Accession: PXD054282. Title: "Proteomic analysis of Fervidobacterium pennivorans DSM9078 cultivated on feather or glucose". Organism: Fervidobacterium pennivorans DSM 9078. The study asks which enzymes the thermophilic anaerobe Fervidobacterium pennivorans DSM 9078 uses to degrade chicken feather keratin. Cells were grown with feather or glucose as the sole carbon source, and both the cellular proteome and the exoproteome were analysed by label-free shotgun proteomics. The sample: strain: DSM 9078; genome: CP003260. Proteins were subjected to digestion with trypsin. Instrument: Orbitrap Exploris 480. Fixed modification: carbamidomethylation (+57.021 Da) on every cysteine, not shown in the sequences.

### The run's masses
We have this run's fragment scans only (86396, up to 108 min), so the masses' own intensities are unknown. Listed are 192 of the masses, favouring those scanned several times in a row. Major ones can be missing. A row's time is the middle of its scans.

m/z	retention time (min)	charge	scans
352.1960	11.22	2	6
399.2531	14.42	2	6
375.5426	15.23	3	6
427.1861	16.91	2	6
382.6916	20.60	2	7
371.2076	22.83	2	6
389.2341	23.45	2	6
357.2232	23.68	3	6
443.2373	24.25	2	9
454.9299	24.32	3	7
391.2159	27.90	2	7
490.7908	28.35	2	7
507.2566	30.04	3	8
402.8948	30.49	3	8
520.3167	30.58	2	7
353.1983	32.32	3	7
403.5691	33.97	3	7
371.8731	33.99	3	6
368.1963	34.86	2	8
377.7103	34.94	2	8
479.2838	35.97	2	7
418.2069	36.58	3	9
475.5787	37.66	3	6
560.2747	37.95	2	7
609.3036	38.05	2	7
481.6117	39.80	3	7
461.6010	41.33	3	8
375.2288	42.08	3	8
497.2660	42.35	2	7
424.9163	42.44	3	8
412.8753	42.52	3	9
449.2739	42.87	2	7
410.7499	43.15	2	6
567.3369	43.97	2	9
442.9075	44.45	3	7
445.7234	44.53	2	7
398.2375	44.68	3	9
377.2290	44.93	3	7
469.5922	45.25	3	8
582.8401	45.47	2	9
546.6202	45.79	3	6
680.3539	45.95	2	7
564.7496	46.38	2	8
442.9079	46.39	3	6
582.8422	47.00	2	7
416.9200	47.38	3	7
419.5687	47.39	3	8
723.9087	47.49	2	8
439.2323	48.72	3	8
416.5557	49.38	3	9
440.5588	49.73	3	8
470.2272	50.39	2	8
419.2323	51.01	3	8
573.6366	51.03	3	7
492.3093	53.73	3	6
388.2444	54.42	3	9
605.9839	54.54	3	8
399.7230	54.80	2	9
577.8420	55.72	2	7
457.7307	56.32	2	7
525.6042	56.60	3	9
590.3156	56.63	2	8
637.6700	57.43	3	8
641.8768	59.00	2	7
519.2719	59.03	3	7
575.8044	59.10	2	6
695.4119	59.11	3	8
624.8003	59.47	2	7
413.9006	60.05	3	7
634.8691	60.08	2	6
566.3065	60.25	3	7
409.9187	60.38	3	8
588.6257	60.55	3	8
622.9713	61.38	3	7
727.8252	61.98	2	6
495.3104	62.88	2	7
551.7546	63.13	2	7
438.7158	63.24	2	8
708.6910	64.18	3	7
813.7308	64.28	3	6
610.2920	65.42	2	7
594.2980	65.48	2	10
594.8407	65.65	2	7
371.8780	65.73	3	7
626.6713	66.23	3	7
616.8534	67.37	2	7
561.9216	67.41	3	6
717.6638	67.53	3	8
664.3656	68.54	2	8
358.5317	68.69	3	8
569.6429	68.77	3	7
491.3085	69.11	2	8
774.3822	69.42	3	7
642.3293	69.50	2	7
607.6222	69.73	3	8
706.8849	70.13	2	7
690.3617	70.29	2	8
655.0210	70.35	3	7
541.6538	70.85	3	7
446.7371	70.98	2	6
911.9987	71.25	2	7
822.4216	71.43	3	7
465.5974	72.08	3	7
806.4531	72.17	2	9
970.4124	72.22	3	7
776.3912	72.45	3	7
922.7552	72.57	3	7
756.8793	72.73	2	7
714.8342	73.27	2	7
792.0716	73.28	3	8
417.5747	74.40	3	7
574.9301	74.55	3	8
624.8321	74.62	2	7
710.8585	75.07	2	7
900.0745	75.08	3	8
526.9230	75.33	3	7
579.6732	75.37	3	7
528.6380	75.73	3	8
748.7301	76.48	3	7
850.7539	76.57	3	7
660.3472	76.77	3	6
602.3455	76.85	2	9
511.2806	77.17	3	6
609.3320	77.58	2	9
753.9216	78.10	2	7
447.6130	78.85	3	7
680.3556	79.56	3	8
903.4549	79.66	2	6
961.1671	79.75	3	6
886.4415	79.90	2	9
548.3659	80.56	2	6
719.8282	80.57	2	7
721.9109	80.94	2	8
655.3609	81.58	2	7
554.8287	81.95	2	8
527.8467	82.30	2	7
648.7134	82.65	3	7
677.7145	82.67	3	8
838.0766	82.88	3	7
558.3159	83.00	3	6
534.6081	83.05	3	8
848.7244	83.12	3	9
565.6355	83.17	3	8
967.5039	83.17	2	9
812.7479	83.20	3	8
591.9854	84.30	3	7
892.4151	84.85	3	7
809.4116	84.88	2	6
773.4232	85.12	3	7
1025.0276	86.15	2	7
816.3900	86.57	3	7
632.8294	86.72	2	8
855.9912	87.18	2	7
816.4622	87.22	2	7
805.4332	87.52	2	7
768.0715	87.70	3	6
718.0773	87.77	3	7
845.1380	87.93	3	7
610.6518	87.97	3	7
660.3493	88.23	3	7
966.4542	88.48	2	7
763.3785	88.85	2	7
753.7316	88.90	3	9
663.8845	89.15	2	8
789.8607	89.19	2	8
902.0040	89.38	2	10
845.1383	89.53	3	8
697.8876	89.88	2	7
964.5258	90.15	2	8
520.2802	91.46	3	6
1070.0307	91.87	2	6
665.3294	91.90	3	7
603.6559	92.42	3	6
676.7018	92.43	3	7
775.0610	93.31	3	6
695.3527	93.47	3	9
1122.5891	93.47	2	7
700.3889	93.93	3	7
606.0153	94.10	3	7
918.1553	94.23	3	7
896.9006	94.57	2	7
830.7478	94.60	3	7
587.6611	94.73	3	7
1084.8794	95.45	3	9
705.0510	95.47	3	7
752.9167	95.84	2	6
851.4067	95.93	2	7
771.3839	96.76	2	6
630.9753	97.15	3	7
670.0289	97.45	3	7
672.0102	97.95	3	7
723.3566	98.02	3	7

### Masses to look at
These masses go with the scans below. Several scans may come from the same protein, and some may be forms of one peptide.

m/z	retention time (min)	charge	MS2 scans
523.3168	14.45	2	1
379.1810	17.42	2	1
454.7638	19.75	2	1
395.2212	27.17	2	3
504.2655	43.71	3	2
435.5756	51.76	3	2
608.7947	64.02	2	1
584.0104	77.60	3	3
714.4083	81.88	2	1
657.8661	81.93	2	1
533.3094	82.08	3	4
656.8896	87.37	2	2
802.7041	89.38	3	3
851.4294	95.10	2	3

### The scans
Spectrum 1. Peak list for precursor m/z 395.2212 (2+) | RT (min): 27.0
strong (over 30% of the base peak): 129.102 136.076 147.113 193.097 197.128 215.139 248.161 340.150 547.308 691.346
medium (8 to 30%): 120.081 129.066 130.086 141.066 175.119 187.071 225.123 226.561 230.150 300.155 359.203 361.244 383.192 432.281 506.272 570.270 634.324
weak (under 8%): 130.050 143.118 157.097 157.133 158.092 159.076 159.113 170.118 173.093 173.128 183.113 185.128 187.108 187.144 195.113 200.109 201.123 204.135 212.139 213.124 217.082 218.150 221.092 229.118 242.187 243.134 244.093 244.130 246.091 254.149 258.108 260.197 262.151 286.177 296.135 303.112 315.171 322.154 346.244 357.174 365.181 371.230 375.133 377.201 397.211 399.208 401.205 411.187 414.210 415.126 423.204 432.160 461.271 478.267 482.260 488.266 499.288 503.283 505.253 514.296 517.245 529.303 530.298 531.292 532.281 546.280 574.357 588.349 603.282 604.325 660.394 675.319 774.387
Possible peptides:
1. ELDAITK, probability 99%
Protein: Uncharacterized stress-induced protein (Ferpe_1961, H9UER6)
Labelled peaks: y1-H2O (129.102), y1-NH3 (130.086), y1 (147.113), a2 (215.139), b2-H2O (225.123), y2-H2O (230.150), b2 (243.134), y2 (248.161), int AIT (286.177), int LDA (300.155), b3-H2O (340.150), y3 (361.244), int DAIT (401.205), b4-H2O (411.187), y4 (432.281), y5-H2O (529.303), y5 (547.308), y6 (660.394)

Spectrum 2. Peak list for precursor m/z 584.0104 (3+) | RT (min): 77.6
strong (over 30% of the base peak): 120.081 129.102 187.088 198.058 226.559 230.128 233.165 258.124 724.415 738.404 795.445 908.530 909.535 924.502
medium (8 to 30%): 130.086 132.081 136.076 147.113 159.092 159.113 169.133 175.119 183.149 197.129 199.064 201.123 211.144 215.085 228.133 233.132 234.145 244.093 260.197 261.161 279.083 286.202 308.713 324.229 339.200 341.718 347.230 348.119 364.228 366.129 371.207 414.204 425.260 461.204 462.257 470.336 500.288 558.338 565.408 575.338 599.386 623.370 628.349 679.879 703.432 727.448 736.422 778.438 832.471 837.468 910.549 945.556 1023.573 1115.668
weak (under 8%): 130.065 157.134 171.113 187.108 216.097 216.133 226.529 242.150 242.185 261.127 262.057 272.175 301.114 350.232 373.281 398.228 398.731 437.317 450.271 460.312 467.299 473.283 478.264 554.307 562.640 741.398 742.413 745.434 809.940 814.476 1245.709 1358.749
Possible peptides:
1. FIKPIQVSVDYSLLK, probability 99%
Protein: Uncharacterized stress-induced protein (Ferpe_1961, H9UER6)
Labelled peaks: imm F (120.081), y1-H2O (129.102), y1-NH3 (130.086), imm Y (136.076), y1 (147.113), a2 (233.165), y2-H2O (242.185), y2 (260.197), b2 (261.161), int PIQ (339.200), int DYS-H2O (348.119), b6++ (364.228), int DYS (366.129), y3 (373.281), y4 (460.312), int KPIQ (467.299), b5 (599.386), y5 (623.370), b6 (727.448), y13-H2O++ (736.422), y6 (738.404), y13++ (745.434), y7 (837.468), y8 (924.502), y9 (1023.573)
Apparently also in the isolation window: MM[+15.9949]INEGLLEKLDLSK [z=3] - y2 (234.145), b2 (279.083), y3 (347.230), y4 (462.257), y5 (575.338), y6 (703.432), y7 (832.471), y8 (945.556), y10 (1115.668), y12 (1358.749)

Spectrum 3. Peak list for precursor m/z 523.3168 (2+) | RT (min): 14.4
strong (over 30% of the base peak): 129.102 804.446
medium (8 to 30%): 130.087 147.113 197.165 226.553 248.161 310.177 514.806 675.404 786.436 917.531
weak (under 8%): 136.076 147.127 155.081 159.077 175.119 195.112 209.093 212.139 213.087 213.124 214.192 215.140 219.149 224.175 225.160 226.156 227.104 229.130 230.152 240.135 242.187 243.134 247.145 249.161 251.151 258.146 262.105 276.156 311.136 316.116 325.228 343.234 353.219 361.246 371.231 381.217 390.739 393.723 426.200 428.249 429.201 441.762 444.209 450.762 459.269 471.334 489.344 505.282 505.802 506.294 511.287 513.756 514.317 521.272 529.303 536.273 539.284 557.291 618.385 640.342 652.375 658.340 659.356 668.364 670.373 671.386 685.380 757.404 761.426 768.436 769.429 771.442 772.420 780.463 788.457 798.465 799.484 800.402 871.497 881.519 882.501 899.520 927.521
Possible peptides:
1. KIEGEKLTK, probability 99%
Protein: Uncharacterized stress-induced protein (Ferpe_1961, H9UER6)
Labelled peaks: y1-H2O (129.102), y1-NH3 (130.087), y1 (147.113), a2 (214.192), int LT (215.140), b2-H2O (224.175), b2-NH3 (225.160), y2-H2O (230.152), int EK-H2O (240.135), b2 (242.187), int IE (243.134), y2 (248.161), int EK (258.146), int EGE (316.116), a3 (343.234), b3-H2O (353.219), y3 (361.246), b3 (371.231), b7-H2O++ (390.739), y7-H2O++ (393.723), b4 (428.249), int IEGE (429.201), int EGEK (444.209), y8-NH3++ (450.762), y8++ (459.269), y4-H2O (471.334), y4 (489.344), precursor-H2O++ (514.317), precursor-NH3++ (514.806), b5-H2O (539.284), b5 (557.291), y5 (618.385), b6-NH3 (668.364), y6 (675.404), b6 (685.380), b7-H2O (780.463), y7-H2O (786.436), b7 (798.465), y7 (804.446), b8-H2O (881.519), b8-NH3 (882.501), b8 (899.520), y8 (917.531)

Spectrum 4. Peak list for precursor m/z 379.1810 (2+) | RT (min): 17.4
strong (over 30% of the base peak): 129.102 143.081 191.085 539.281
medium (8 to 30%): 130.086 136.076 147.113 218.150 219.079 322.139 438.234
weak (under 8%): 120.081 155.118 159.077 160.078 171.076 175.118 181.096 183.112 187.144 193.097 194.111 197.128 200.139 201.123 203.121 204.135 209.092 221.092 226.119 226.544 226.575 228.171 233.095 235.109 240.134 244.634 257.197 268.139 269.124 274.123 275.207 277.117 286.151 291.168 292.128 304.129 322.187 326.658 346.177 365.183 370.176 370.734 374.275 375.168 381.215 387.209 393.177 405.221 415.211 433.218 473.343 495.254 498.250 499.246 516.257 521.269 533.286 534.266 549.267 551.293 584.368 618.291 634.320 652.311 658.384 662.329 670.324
Possible peptides:
1. SMTGYAK, probability 99%
Protein: Uncharacterized stress-induced protein (Ferpe_1961, H9UER6)
Labelled peaks: y1-H2O (129.102), y1-NH3 (130.086), imm Y (136.076), y1 (147.113), int TG (159.077), a2 (191.085), int GY-CO (193.097), y2-H2O (200.139), y2-NH3 (201.123), y2 (218.150), b2 (219.079), int GY (221.092), int MT (233.095), int YA (235.109), int GYA (292.128), int TGY-H2O (304.129), int TGY (322.139), y6-H2O++ (326.658), precursor-H2O++ (370.176), y3 (381.215), int TGYA (393.177), y4 (438.234), y5-H2O (521.269), y5 (539.281), y6-H2O (652.311), y6 (670.324)
Apparently also in the isolation window: ERFTQVVKK [z=3] - y2 (275.207), b2 (286.151), y3 (374.275), b3 (433.218), y4 (473.343), b4 (534.266), b5 (662.329)

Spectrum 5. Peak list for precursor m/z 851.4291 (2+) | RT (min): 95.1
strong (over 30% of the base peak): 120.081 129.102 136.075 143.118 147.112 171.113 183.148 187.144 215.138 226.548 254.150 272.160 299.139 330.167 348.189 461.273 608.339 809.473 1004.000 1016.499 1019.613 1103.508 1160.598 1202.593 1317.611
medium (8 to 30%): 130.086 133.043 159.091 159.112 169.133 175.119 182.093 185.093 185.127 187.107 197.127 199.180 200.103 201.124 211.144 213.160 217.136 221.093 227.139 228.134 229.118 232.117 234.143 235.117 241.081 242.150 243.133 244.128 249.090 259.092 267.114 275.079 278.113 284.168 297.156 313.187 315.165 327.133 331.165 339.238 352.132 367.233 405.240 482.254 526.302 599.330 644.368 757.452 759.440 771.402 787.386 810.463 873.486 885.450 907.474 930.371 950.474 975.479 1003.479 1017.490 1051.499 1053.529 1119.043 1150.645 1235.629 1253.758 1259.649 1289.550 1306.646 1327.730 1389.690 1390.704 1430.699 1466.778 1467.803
Possible peptides:
1. GLTIDVSMNYFLNSK, probability 99%
Protein: Uncharacterized stress-induced protein (Ferpe_1961, H9UER6)
Labelled peaks: imm F (120.081), y1-H2O (129.102), y1-NH3 (130.086), imm Y (136.075), a2 (143.118), y1 (147.112), b2 (171.113), y2 (234.143), b3-H2O (254.150), b3 (272.160), int LNS-H2O (297.156), int LNS (315.165), int TID (330.167), y3-NH3 (331.165), y3 (348.189), b4-H2O (367.233), y4 (461.273), b5-H2O (482.254), b6 (599.330), y5 (608.339), y6 (771.402), y7 (885.450), y8 (1016.499), y9 (1103.508), y10 (1202.593), y11 (1317.611), y12 (1430.699)

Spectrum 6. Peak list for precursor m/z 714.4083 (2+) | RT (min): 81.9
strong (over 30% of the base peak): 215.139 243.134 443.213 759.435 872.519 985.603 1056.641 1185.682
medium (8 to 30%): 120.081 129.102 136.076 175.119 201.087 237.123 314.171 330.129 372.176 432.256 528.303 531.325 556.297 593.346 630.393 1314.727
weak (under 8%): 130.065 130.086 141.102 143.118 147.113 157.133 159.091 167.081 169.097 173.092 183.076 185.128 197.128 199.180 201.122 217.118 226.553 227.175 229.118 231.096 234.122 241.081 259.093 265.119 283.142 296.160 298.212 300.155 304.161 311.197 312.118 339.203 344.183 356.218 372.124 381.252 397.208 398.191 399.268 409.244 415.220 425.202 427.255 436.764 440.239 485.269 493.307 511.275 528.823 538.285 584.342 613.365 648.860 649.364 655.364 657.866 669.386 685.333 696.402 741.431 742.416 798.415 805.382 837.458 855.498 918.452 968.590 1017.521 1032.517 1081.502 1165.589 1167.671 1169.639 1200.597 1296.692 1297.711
Possible peptides:
1. LEEALIEVVKER, probability 99%
Protein: Uncharacterized stress-induced protein (Ferpe_1961, H9UER6)
Labelled peaks: int AL-CO (157.133), int EA-CO (173.092), y1 (175.119), int EA-H2O (183.076), int AL (185.128), int LI-CO (199.180), int EA (201.087), int EV-CO (201.122), a2 (215.139), int LI (227.175), int EV (229.118), int EE-CO (231.096), int EE-H2O (241.081), b2 (243.134), int EE (259.093), int EAL-H2O (296.160), int ALI (298.212), y2 (304.161), int EEA-H2O (312.118), int EAL (314.171), int EEA (330.129), a3 (344.183), int LIE (356.218), b3 (372.176), a4 (415.220), b4-H2O (425.202), int EALI (427.255), y3 (432.256), y7++ (436.764), b4 (443.213), y8++ (493.307), a5 (528.303), y9++ (528.823), y4 (531.325), b5-H2O (538.285), b5 (556.297), y10-H2O++ (584.342), y10++ (593.346), y5-NH3 (613.365), y5 (630.393), y11-H2O++ (648.860), y11-H2O++ 13C (649.364), y11++ (657.866), b6 (669.386), y6-H2O (741.431), y6-NH3 (742.416), y6 (759.435), y7-NH3 (855.498), y7 (872.519), y8 (985.603), y9 (1056.641), y10-H2O (1167.671), y10 (1185.682), y11 (1314.727)

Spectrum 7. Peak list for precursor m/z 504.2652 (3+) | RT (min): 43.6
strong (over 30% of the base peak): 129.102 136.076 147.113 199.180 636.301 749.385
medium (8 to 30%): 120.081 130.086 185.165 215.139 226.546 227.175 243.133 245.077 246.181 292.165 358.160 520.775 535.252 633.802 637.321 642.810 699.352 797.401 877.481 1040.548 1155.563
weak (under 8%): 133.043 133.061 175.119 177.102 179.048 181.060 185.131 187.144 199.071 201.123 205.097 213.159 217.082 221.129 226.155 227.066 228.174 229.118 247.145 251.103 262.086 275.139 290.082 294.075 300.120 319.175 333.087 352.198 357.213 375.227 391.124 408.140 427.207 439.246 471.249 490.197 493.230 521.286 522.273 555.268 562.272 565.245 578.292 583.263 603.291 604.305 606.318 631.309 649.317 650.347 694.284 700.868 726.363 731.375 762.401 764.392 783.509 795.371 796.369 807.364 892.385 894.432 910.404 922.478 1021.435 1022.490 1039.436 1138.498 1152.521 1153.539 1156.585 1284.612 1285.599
Possible peptides:
1. IIEDYKITCEVK, probability 50%
2. ILEDYKITCEVK, probability 50%
These differ only by I and L, which have the same mass.
Protein: Uncharacterized stress-induced protein (Ferpe_1961, H9UER6)
Labelled peaks (best match): y1-H2O (129.102), y1-NH3 (130.086), imm C(cam) (133.043), imm Y (136.076), y1 (147.113), int IT-CO (187.144), a2 (199.180), int EV-CO (201.123), int IT (215.139), int ED-CO (217.082), int ED-H2O (227.066), b2 (227.175), int EV (229.118), int IE (243.133), int ED (245.077), y2 (246.181), int TC (262.086), int CE (290.082), int YK (292.165), y3-H2O (357.213), int IED (358.160), y3 (375.227), int EDY (408.140), y7++ (439.246), b4 (471.249), int TCEV (490.197), y8++ (520.775), y4 (535.252), y9++ (578.292), y10-H2O++ (633.802), y5 (636.301), y10++ (642.810), y11++ (699.352), y6-H2O (731.375), y6 (749.385), b6 (762.401), y7 (877.481), y8 (1040.548), y9 (1155.563), y10 (1284.612)

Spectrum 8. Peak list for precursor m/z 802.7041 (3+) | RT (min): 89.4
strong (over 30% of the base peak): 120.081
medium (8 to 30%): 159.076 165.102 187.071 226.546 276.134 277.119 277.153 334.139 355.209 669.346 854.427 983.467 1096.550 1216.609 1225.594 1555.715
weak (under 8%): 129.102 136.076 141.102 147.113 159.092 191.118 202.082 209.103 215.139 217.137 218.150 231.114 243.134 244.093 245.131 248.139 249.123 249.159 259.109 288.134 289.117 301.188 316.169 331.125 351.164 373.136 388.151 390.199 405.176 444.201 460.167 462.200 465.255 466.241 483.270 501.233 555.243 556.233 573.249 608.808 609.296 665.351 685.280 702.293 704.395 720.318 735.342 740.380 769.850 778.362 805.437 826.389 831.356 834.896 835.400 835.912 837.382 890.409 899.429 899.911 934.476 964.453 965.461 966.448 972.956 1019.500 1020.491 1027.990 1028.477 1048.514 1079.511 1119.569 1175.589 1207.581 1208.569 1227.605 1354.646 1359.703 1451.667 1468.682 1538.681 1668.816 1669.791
Possible peptides:
1. DAFQFEISNEEIENAWQHAK, probability 99%
Protein: Uncharacterized stress-induced protein (Ferpe_1961, H9UER6)
Labelled peaks: imm F (120.081), y1-H2O (129.102), y1 (147.113), a2 (159.076), imm W (159.092), b2 (187.071), int SN (202.082), int HA (209.103), int EI-CO (215.139), y2 (218.150), int EI (243.134), int NE (244.093), int FQ-CO (248.139), int FE-CO (249.123), int FE-H2O (259.109), int FQ (276.134), int FE (277.119), int SNE (331.125), b3 (334.139), y3 (355.209), int NEE (373.136), int QFE (405.176), int SNEE (460.167), b4 (462.200), y4-H2O (465.255), y4-NH3 (466.241), y4 (483.270), y5 (669.346), y6 (740.380), y13-NH3++ (769.850), y13++ (778.362), y14-NH3++ (826.389), y14++ (834.896), y14++ 13C (835.400), y7 (854.427), y15-H2O++ (890.409), y15++ (899.429), y16-NH3++ (964.453), y8-H2O (965.461), y8-NH3 (966.448), y16++ (972.956), y8 (983.467), y17-H2O++ (1027.990), y17-NH3++ (1028.477), y9 (1096.550), y10-H2O (1207.581), y10-NH3 (1208.569), y10 (1225.594), y11 (1354.646), y12-NH3 (1451.667), y12 (1468.682), y13-NH3 (1538.681), y13 (1555.715), y14 (1668.816)
Apparently also in the isolation window: MIALGVDEFVEVGPK [z=2] - b2 (245.131), y3 (301.188), b3 (316.169), y9 (1019.500), y11 (1175.589)

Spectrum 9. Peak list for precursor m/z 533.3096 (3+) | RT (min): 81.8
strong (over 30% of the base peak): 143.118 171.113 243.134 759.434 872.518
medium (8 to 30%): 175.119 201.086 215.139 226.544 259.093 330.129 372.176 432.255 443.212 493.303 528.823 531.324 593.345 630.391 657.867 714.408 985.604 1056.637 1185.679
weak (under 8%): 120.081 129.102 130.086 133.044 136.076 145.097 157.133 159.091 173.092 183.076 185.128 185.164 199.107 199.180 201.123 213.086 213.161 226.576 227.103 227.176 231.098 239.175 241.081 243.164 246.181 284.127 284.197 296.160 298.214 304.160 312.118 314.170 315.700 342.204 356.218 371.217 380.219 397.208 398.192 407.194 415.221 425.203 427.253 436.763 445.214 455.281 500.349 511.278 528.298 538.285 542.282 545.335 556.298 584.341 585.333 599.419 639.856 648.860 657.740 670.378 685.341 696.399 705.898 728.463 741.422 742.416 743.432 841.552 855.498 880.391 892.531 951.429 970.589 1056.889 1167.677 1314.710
Against scan 6, the neutral mass is about 170.10 Da heavier. Shared peaks include that scan's y8, y8++, y9, y9++, y10, y10++, y11 and y11++. Shifted by that mass: that scan's b3 to 542.282 (b5 here).
Possible peptides:
1. AVLEEALIEVVKER, probability 99%
Protein: Uncharacterized stress-induced protein (Ferpe_1961, H9UER6)
Labelled peaks: a2 (143.118), int AL-CO (157.133), b2 (171.113), int EA-CO (173.092), y1 (175.119), int EA-H2O (183.076), int AL (185.128), int VL-CO (185.164), int LI-CO (199.180), int EA (201.086), int VL (213.161), int LE-CO (215.139), int LI (227.176), int EE-CO (231.098), int EE-H2O (241.081), int LE (243.134), int EE (259.093), b3 (284.197), int EAL-H2O (296.160), int ALI (298.214), y2 (304.160), int EEA-H2O (312.118), int EAL (314.170), y5++ (315.700), int EEA (330.129), int VLE (342.204), int LIE (356.218), y6-H2O++ (371.217), int LEE (372.176), y6++ (380.219), int EALI (427.253), y3 (432.255), y7++ (436.763), int LEEA (443.212), y8++ (493.303), y9++ (528.823), y4 (531.324), b5 (542.282), y10-H2O++ (584.341), y10++ (593.345), y5 (630.391), y11-H2O++ (648.860), y11++ (657.867), y12-NH3++ (705.898), y12++ (714.408), y6-H2O (741.422), y6-NH3 (742.416), y6 (759.434), y7-NH3 (855.498), y7 (872.518), y8 (985.604), y9 (1056.637), y10-H2O (1167.677), y10 (1185.679), y11 (1314.710)

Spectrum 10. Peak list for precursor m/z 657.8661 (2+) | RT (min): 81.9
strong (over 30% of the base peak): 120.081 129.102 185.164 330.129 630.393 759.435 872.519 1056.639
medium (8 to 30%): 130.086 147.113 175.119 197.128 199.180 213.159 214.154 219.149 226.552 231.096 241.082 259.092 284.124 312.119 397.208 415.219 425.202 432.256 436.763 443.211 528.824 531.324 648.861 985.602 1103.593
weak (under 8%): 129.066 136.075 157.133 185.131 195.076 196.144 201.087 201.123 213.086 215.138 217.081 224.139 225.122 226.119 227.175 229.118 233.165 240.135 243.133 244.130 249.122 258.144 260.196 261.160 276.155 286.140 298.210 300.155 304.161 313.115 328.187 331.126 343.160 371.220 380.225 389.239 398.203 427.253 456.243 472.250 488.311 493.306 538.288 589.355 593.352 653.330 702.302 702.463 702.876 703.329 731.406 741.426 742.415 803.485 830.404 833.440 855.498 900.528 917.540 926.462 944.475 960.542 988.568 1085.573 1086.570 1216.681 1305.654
Against scan 6, this peptide measures about 113.08 Da lighter. The peaks in common include scan 6's y5, y6, y7, y7++, y8, y8++, y9 and y9++. Shifted by that mass: that scan's b3 to 259.092 (b2 here), b4 to 330.129 (b3 here), b5 to 443.211 (b4 here).
Possible peptides:
1. EEALIEVVKER, probability 99%
Protein: Uncharacterized stress-induced protein (Ferpe_1961, H9UER6)
Labelled peaks: y1 (175.119), int LI-CO (199.180), int EA (201.087), int EV-CO (201.123), int IE-CO (215.138), int IE-H2O (225.122), int LI (227.175), int EV (229.118), a2 (231.096), int KE-H2O (240.135), b2-H2O (241.082), int IE (243.133), int KE (258.144), b2 (259.092), int ALI (298.210), y2 (304.161), b3-H2O (312.119), int EVV (328.187), b3 (330.129), y6-H2O++ (371.220), y6++ (380.225), a4 (415.219), b4-H2O (425.202), int EALI (427.253), y3 (432.256), y7++ (436.763), b4 (443.211), y8++ (493.306), y9++ (528.824), y4 (531.324), b5-H2O (538.288), y5 (630.393), precursor-H2O++ (648.861), y6-H2O (741.426), y6-NH3 (742.415), y6 (759.435), y7-NH3 (855.498), y7 (872.519), y8 (985.602), y9 (1056.639)

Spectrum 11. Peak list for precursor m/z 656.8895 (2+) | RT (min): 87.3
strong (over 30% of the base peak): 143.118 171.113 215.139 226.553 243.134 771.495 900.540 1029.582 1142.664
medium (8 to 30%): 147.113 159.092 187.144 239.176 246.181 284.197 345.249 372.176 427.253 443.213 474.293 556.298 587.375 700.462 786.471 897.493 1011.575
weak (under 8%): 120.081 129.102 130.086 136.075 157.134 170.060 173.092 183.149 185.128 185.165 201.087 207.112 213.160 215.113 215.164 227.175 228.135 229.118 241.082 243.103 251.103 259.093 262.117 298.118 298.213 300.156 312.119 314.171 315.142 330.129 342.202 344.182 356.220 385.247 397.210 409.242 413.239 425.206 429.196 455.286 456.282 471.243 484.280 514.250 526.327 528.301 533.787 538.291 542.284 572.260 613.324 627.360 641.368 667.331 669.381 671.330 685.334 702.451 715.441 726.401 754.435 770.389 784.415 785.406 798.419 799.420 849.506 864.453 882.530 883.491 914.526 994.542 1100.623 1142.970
Against scan 9, this peptide measures about 285.14 Da lighter. The peaks in common include scan 9's b2, b3 and b5. Moved by the same mass: scan 9's y3 to 147.113 (y1 here), y4 to 246.181 (y2 here), y5 to 345.249 (y3 here), y6 to 474.293 (y4 here), y7 to 587.375 (y5 here).
Possible peptides:
1. AVLEEALIEVVK, probability 99%
Protein: Uncharacterized stress-induced protein (Ferpe_1961, H9UER6)
Labelled peaks: y1-H2O (129.102), y1-NH3 (130.086), a2 (143.118), y1 (147.113), int AL-CO (157.134), b2 (171.113), int EA-CO (173.092), int AL (185.128), int VL-CO (185.165), int EA (201.087), int VL (213.160), int LE-CO (215.139), int LI (227.175), int EV (229.118), int EE-H2O (241.082), int LE (243.134), y2 (246.181), int EE (259.093), b3 (284.197), int ALI (298.213), int EEA-H2O (312.119), int EAL (314.171), int EEA (330.129), int VLE (342.202), y3 (345.249), int LIE (356.220), int LEE (372.176), a4 (385.247), b4 (413.239), int EALI (427.253), int LEEA (443.213), int LIEV (455.286), y4-H2O (456.282), int VLEE (471.243), y4 (474.293), b5 (542.284), y5 (587.375), b6 (613.324), y6 (700.462), b7 (726.401), y7 (771.495), y8-H2O (882.530), y8 (900.540), y9-H2O (1011.575), y9 (1029.582), y10 (1142.664)

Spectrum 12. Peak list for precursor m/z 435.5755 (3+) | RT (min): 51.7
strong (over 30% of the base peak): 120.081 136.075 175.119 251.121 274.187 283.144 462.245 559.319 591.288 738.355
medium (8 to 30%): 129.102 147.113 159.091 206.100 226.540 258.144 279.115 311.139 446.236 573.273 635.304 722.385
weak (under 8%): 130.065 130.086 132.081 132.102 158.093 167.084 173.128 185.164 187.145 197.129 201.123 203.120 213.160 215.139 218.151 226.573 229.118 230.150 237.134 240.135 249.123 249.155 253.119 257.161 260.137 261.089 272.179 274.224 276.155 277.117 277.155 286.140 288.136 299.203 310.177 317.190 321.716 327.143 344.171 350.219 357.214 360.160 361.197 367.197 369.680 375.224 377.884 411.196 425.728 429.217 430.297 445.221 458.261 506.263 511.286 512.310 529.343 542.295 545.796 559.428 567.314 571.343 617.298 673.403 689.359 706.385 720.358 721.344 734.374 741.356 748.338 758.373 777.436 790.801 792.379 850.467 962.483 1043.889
Possible peptides:
1. LTKDLVEMVEK, probability 90%
Protein: Uncharacterized stress-induced protein (Ferpe_1961, H9UER6)
Labelled peaks: y1-H2O (129.102), y1-NH3 (130.086), y1 (147.113), a2 (187.145), b2-H2O (197.129), b2 (215.139), y2-H2O (258.144), y2 (276.155), y3-H2O (357.214), y3 (375.224), b4 (458.261), y4 (506.263), y9++ (545.796), b5 (571.343), y5-H2O (617.298), y5 (635.304), y6 (734.374), y8 (962.483)

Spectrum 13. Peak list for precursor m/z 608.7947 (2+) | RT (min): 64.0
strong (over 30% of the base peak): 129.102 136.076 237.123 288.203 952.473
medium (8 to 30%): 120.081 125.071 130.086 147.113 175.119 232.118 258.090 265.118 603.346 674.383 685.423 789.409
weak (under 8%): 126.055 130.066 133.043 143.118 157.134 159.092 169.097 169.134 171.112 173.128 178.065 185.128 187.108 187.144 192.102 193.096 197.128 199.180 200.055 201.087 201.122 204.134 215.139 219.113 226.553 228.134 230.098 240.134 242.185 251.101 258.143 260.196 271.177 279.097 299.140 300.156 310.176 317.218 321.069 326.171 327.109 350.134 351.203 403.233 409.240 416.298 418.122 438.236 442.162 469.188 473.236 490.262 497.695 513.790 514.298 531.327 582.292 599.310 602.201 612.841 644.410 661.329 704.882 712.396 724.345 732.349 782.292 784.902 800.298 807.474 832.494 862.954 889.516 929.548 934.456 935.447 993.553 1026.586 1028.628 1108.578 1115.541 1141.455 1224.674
Possible peptides:
1. TYYDALSDIR, probability 99%
Protein: Uncharacterized stress-induced protein (Ferpe_1961, H9UER6)
Labelled peaks: imm Y (136.076), int AL-CO (157.134), int LS-CO (173.128), y1 (175.119), int AL (185.128), int LS (201.122), a2 (237.123), int YD-CO (251.101), b2 (265.118), y2-NH3 (271.177), int YD (279.097), y2 (288.203), int DAL (300.156), int YDA (350.134), y3 (403.233), int YYD (442.162), y4-NH3 (473.236), y4 (490.262), y5 (603.346), y6 (674.383), y7 (789.409), y8-H2O (934.456), y8-NH3 (935.447), y8 (952.473), y9 (1115.541)

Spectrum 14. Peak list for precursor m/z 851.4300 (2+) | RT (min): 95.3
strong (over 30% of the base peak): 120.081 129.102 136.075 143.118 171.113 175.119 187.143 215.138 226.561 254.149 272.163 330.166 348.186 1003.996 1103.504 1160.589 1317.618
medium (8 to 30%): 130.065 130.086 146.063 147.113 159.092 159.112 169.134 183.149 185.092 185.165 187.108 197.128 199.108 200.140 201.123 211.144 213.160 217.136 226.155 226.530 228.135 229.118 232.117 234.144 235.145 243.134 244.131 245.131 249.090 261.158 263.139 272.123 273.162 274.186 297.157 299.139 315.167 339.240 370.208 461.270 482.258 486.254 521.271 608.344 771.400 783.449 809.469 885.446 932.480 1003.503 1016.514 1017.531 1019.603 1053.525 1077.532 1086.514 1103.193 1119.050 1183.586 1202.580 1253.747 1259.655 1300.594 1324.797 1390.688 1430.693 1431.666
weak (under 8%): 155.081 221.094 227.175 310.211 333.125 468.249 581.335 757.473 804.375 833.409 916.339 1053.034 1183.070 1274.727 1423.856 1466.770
The same precursor as scan 5 and at about the same time. The peaks in common include scan 5's y4, y5, y6, y7, y9, y10, y11 and y12.
Possible peptides:
1. GLTIDVSMNYFLNSK, probability 99%
Protein: Uncharacterized stress-induced protein (Ferpe_1961, H9UER6)
Labelled peaks: imm F (120.081), y1-H2O (129.102), y1-NH3 (130.086), imm Y (136.075), a2 (143.118), y1 (147.113), b2 (171.113), y2 (234.144), b3-H2O (254.149), b3 (272.163), int LNS-H2O (297.157), int LNS (315.167), int TID (330.166), int SMN (333.125), y3 (348.186), y4 (461.270), b5-H2O (482.258), b6-H2O (581.335), y5 (608.344), y6 (771.400), y7 (885.446), y9 (1103.504), y10 (1202.580), y11-NH3 (1300.594), y11 (1317.618), y12 (1430.693)

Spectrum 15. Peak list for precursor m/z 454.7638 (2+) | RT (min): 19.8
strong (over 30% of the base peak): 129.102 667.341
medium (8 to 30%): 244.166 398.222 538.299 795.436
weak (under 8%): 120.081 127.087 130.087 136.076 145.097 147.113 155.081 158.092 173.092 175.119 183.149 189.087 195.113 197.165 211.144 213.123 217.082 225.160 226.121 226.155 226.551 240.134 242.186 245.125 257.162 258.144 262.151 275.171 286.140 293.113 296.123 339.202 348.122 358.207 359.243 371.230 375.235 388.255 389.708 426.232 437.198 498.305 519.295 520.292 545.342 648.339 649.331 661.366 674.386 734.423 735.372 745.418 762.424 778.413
Possible peptides:
1. IKEYISR, probability 99%
Protein: Uncharacterized stress-induced protein (Ferpe_1961, H9UER6)
Labelled peaks: imm Y (136.076), y1-NH3 (158.092), y1 (175.119), b2-NH3 (225.160), int KE-H2O (240.134), b2 (242.186), y2-NH3 (245.125), int KE (258.144), y2 (262.151), int EY (293.113), y3-NH3 (358.207), b3 (371.230), y3 (375.235), y6-NH3++ (389.708), y6++ (398.222), y4-H2O (520.292), y4 (538.299), y5-H2O (649.331), y5 (667.341), y6-NH3 (778.413), y6 (795.436)
Apparently also in the isolation window: ATSEMLQK [z=2] - y1 (147.113), b2 (173.092), y2 (275.171), y3 (388.255), y4 (519.295), y5 (648.339), y6 (735.372)

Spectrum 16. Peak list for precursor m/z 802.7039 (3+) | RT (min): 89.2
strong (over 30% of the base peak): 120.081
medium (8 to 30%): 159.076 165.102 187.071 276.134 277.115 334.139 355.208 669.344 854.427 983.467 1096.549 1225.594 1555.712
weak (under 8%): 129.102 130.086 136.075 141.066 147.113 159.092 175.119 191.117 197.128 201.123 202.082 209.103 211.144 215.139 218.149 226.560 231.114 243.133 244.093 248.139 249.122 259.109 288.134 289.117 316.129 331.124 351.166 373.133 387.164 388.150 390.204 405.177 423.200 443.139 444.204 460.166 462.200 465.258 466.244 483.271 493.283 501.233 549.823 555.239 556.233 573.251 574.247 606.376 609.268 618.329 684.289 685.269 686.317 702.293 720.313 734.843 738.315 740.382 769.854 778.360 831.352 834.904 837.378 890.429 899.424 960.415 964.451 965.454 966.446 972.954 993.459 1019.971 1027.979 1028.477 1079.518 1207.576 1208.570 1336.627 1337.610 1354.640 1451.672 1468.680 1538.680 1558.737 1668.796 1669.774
The same precursor as scan 8 and at about the same time. Shared peaks include scan 8's y11, y12, y13, y13++, y14, y14++, y15++ and y16++.
Possible peptides:
1. DAFQFEISNEEIENAWQHAK, probability 99%
Protein: Uncharacterized stress-induced protein (Ferpe_1961, H9UER6)
Labelled peaks: imm F (120.081), y1-H2O (129.102), y1-NH3 (130.086), y1 (147.113), a2 (159.076), imm W (159.092), b2 (187.071), y2-NH3 (201.123), int SN (202.082), int HA (209.103), int EI-CO (215.139), y2 (218.149), int EI (243.133), int NE (244.093), int FQ-CO (248.139), int FQ (276.134), b3-H2O (316.129), int SNE (331.124), b3 (334.139), y3 (355.208), int NEE (373.133), int QFE-H2O (387.164), int FEI (390.204), int QFE (405.177), int FQF (423.200), int SNEE (460.166), b4 (462.200), y4-H2O (465.258), y4-NH3 (466.244), y4 (483.271), b5 (609.268), y5 (669.344), y12++ (734.843), b6 (738.315), y6 (740.382), y13-NH3++ (769.854), y13++ (778.360), y14++ (834.904), y7 (854.427), y15++ (899.424), y16-NH3++ (964.451), y8-H2O (965.454), y8-NH3 (966.446), y16++ (972.954), y8 (983.467), y17-H2O++ (1027.979), y17-NH3++ (1028.477), y9-NH3 (1079.518), y9 (1096.549), y10-H2O (1207.576), y10-NH3 (1208.570), y10 (1225.594), y11-H2O (1336.627), y11-NH3 (1337.610), y11 (1354.640), y12 (1468.680), y13-NH3 (1538.680), y13 (1555.712), y14 (1668.796)

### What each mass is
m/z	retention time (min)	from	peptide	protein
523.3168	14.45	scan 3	KIEGEKLTK	Uncharacterized stress-induced protein (H9UER6)
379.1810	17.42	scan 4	SMTGYAK	Uncharacterized stress-induced protein (H9UER6)
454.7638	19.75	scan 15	IKEYISR	Uncharacterized stress-induced protein (H9UER6)
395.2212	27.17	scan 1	ELDAITK	Uncharacterized stress-induced protein (H9UER6)
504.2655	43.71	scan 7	IIEDYKITCEVK (I or L uncertain)	Uncharacterized stress-induced protein (H9UER6)
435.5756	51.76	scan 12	LTKDLVEMVEK	Uncharacterized stress-induced protein (H9UER6)
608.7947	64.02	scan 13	TYYDALSDIR	Uncharacterized stress-induced protein (H9UER6)
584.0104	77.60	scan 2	FIKPIQVSVDYSLLK	Uncharacterized stress-induced protein (H9UER6)
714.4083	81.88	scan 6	LEEALIEVVKER	Uncharacterized stress-induced protein (H9UER6)
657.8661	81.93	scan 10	EEALIEVVKER	Uncharacterized stress-induced protein (H9UER6)
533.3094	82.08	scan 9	AVLEEALIEVVKER	Uncharacterized stress-induced protein (H9UER6)
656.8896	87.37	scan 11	AVLEEALIEVVK	Uncharacterized stress-induced protein (H9UER6)
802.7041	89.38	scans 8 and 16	DAFQFEISNEEIENAWQHAK	Uncharacterized stress-induced protein (H9UER6)
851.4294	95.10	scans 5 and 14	GLTIDVSMNYFLNSK	Uncharacterized stress-induced protein (H9UER6)

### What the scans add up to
- Scans 1, 2, 3, 4, 5, 6, 7, 8, 9, 10, 11, 12, 13, 14, 15 and 16: 14 peptides of Uncharacterized stress-induced protein (Ferpe_1961, H9UER6). These scans cover residues 4-10, 14-25, 31-59, 70-94 and 113-163 of its 291 residues.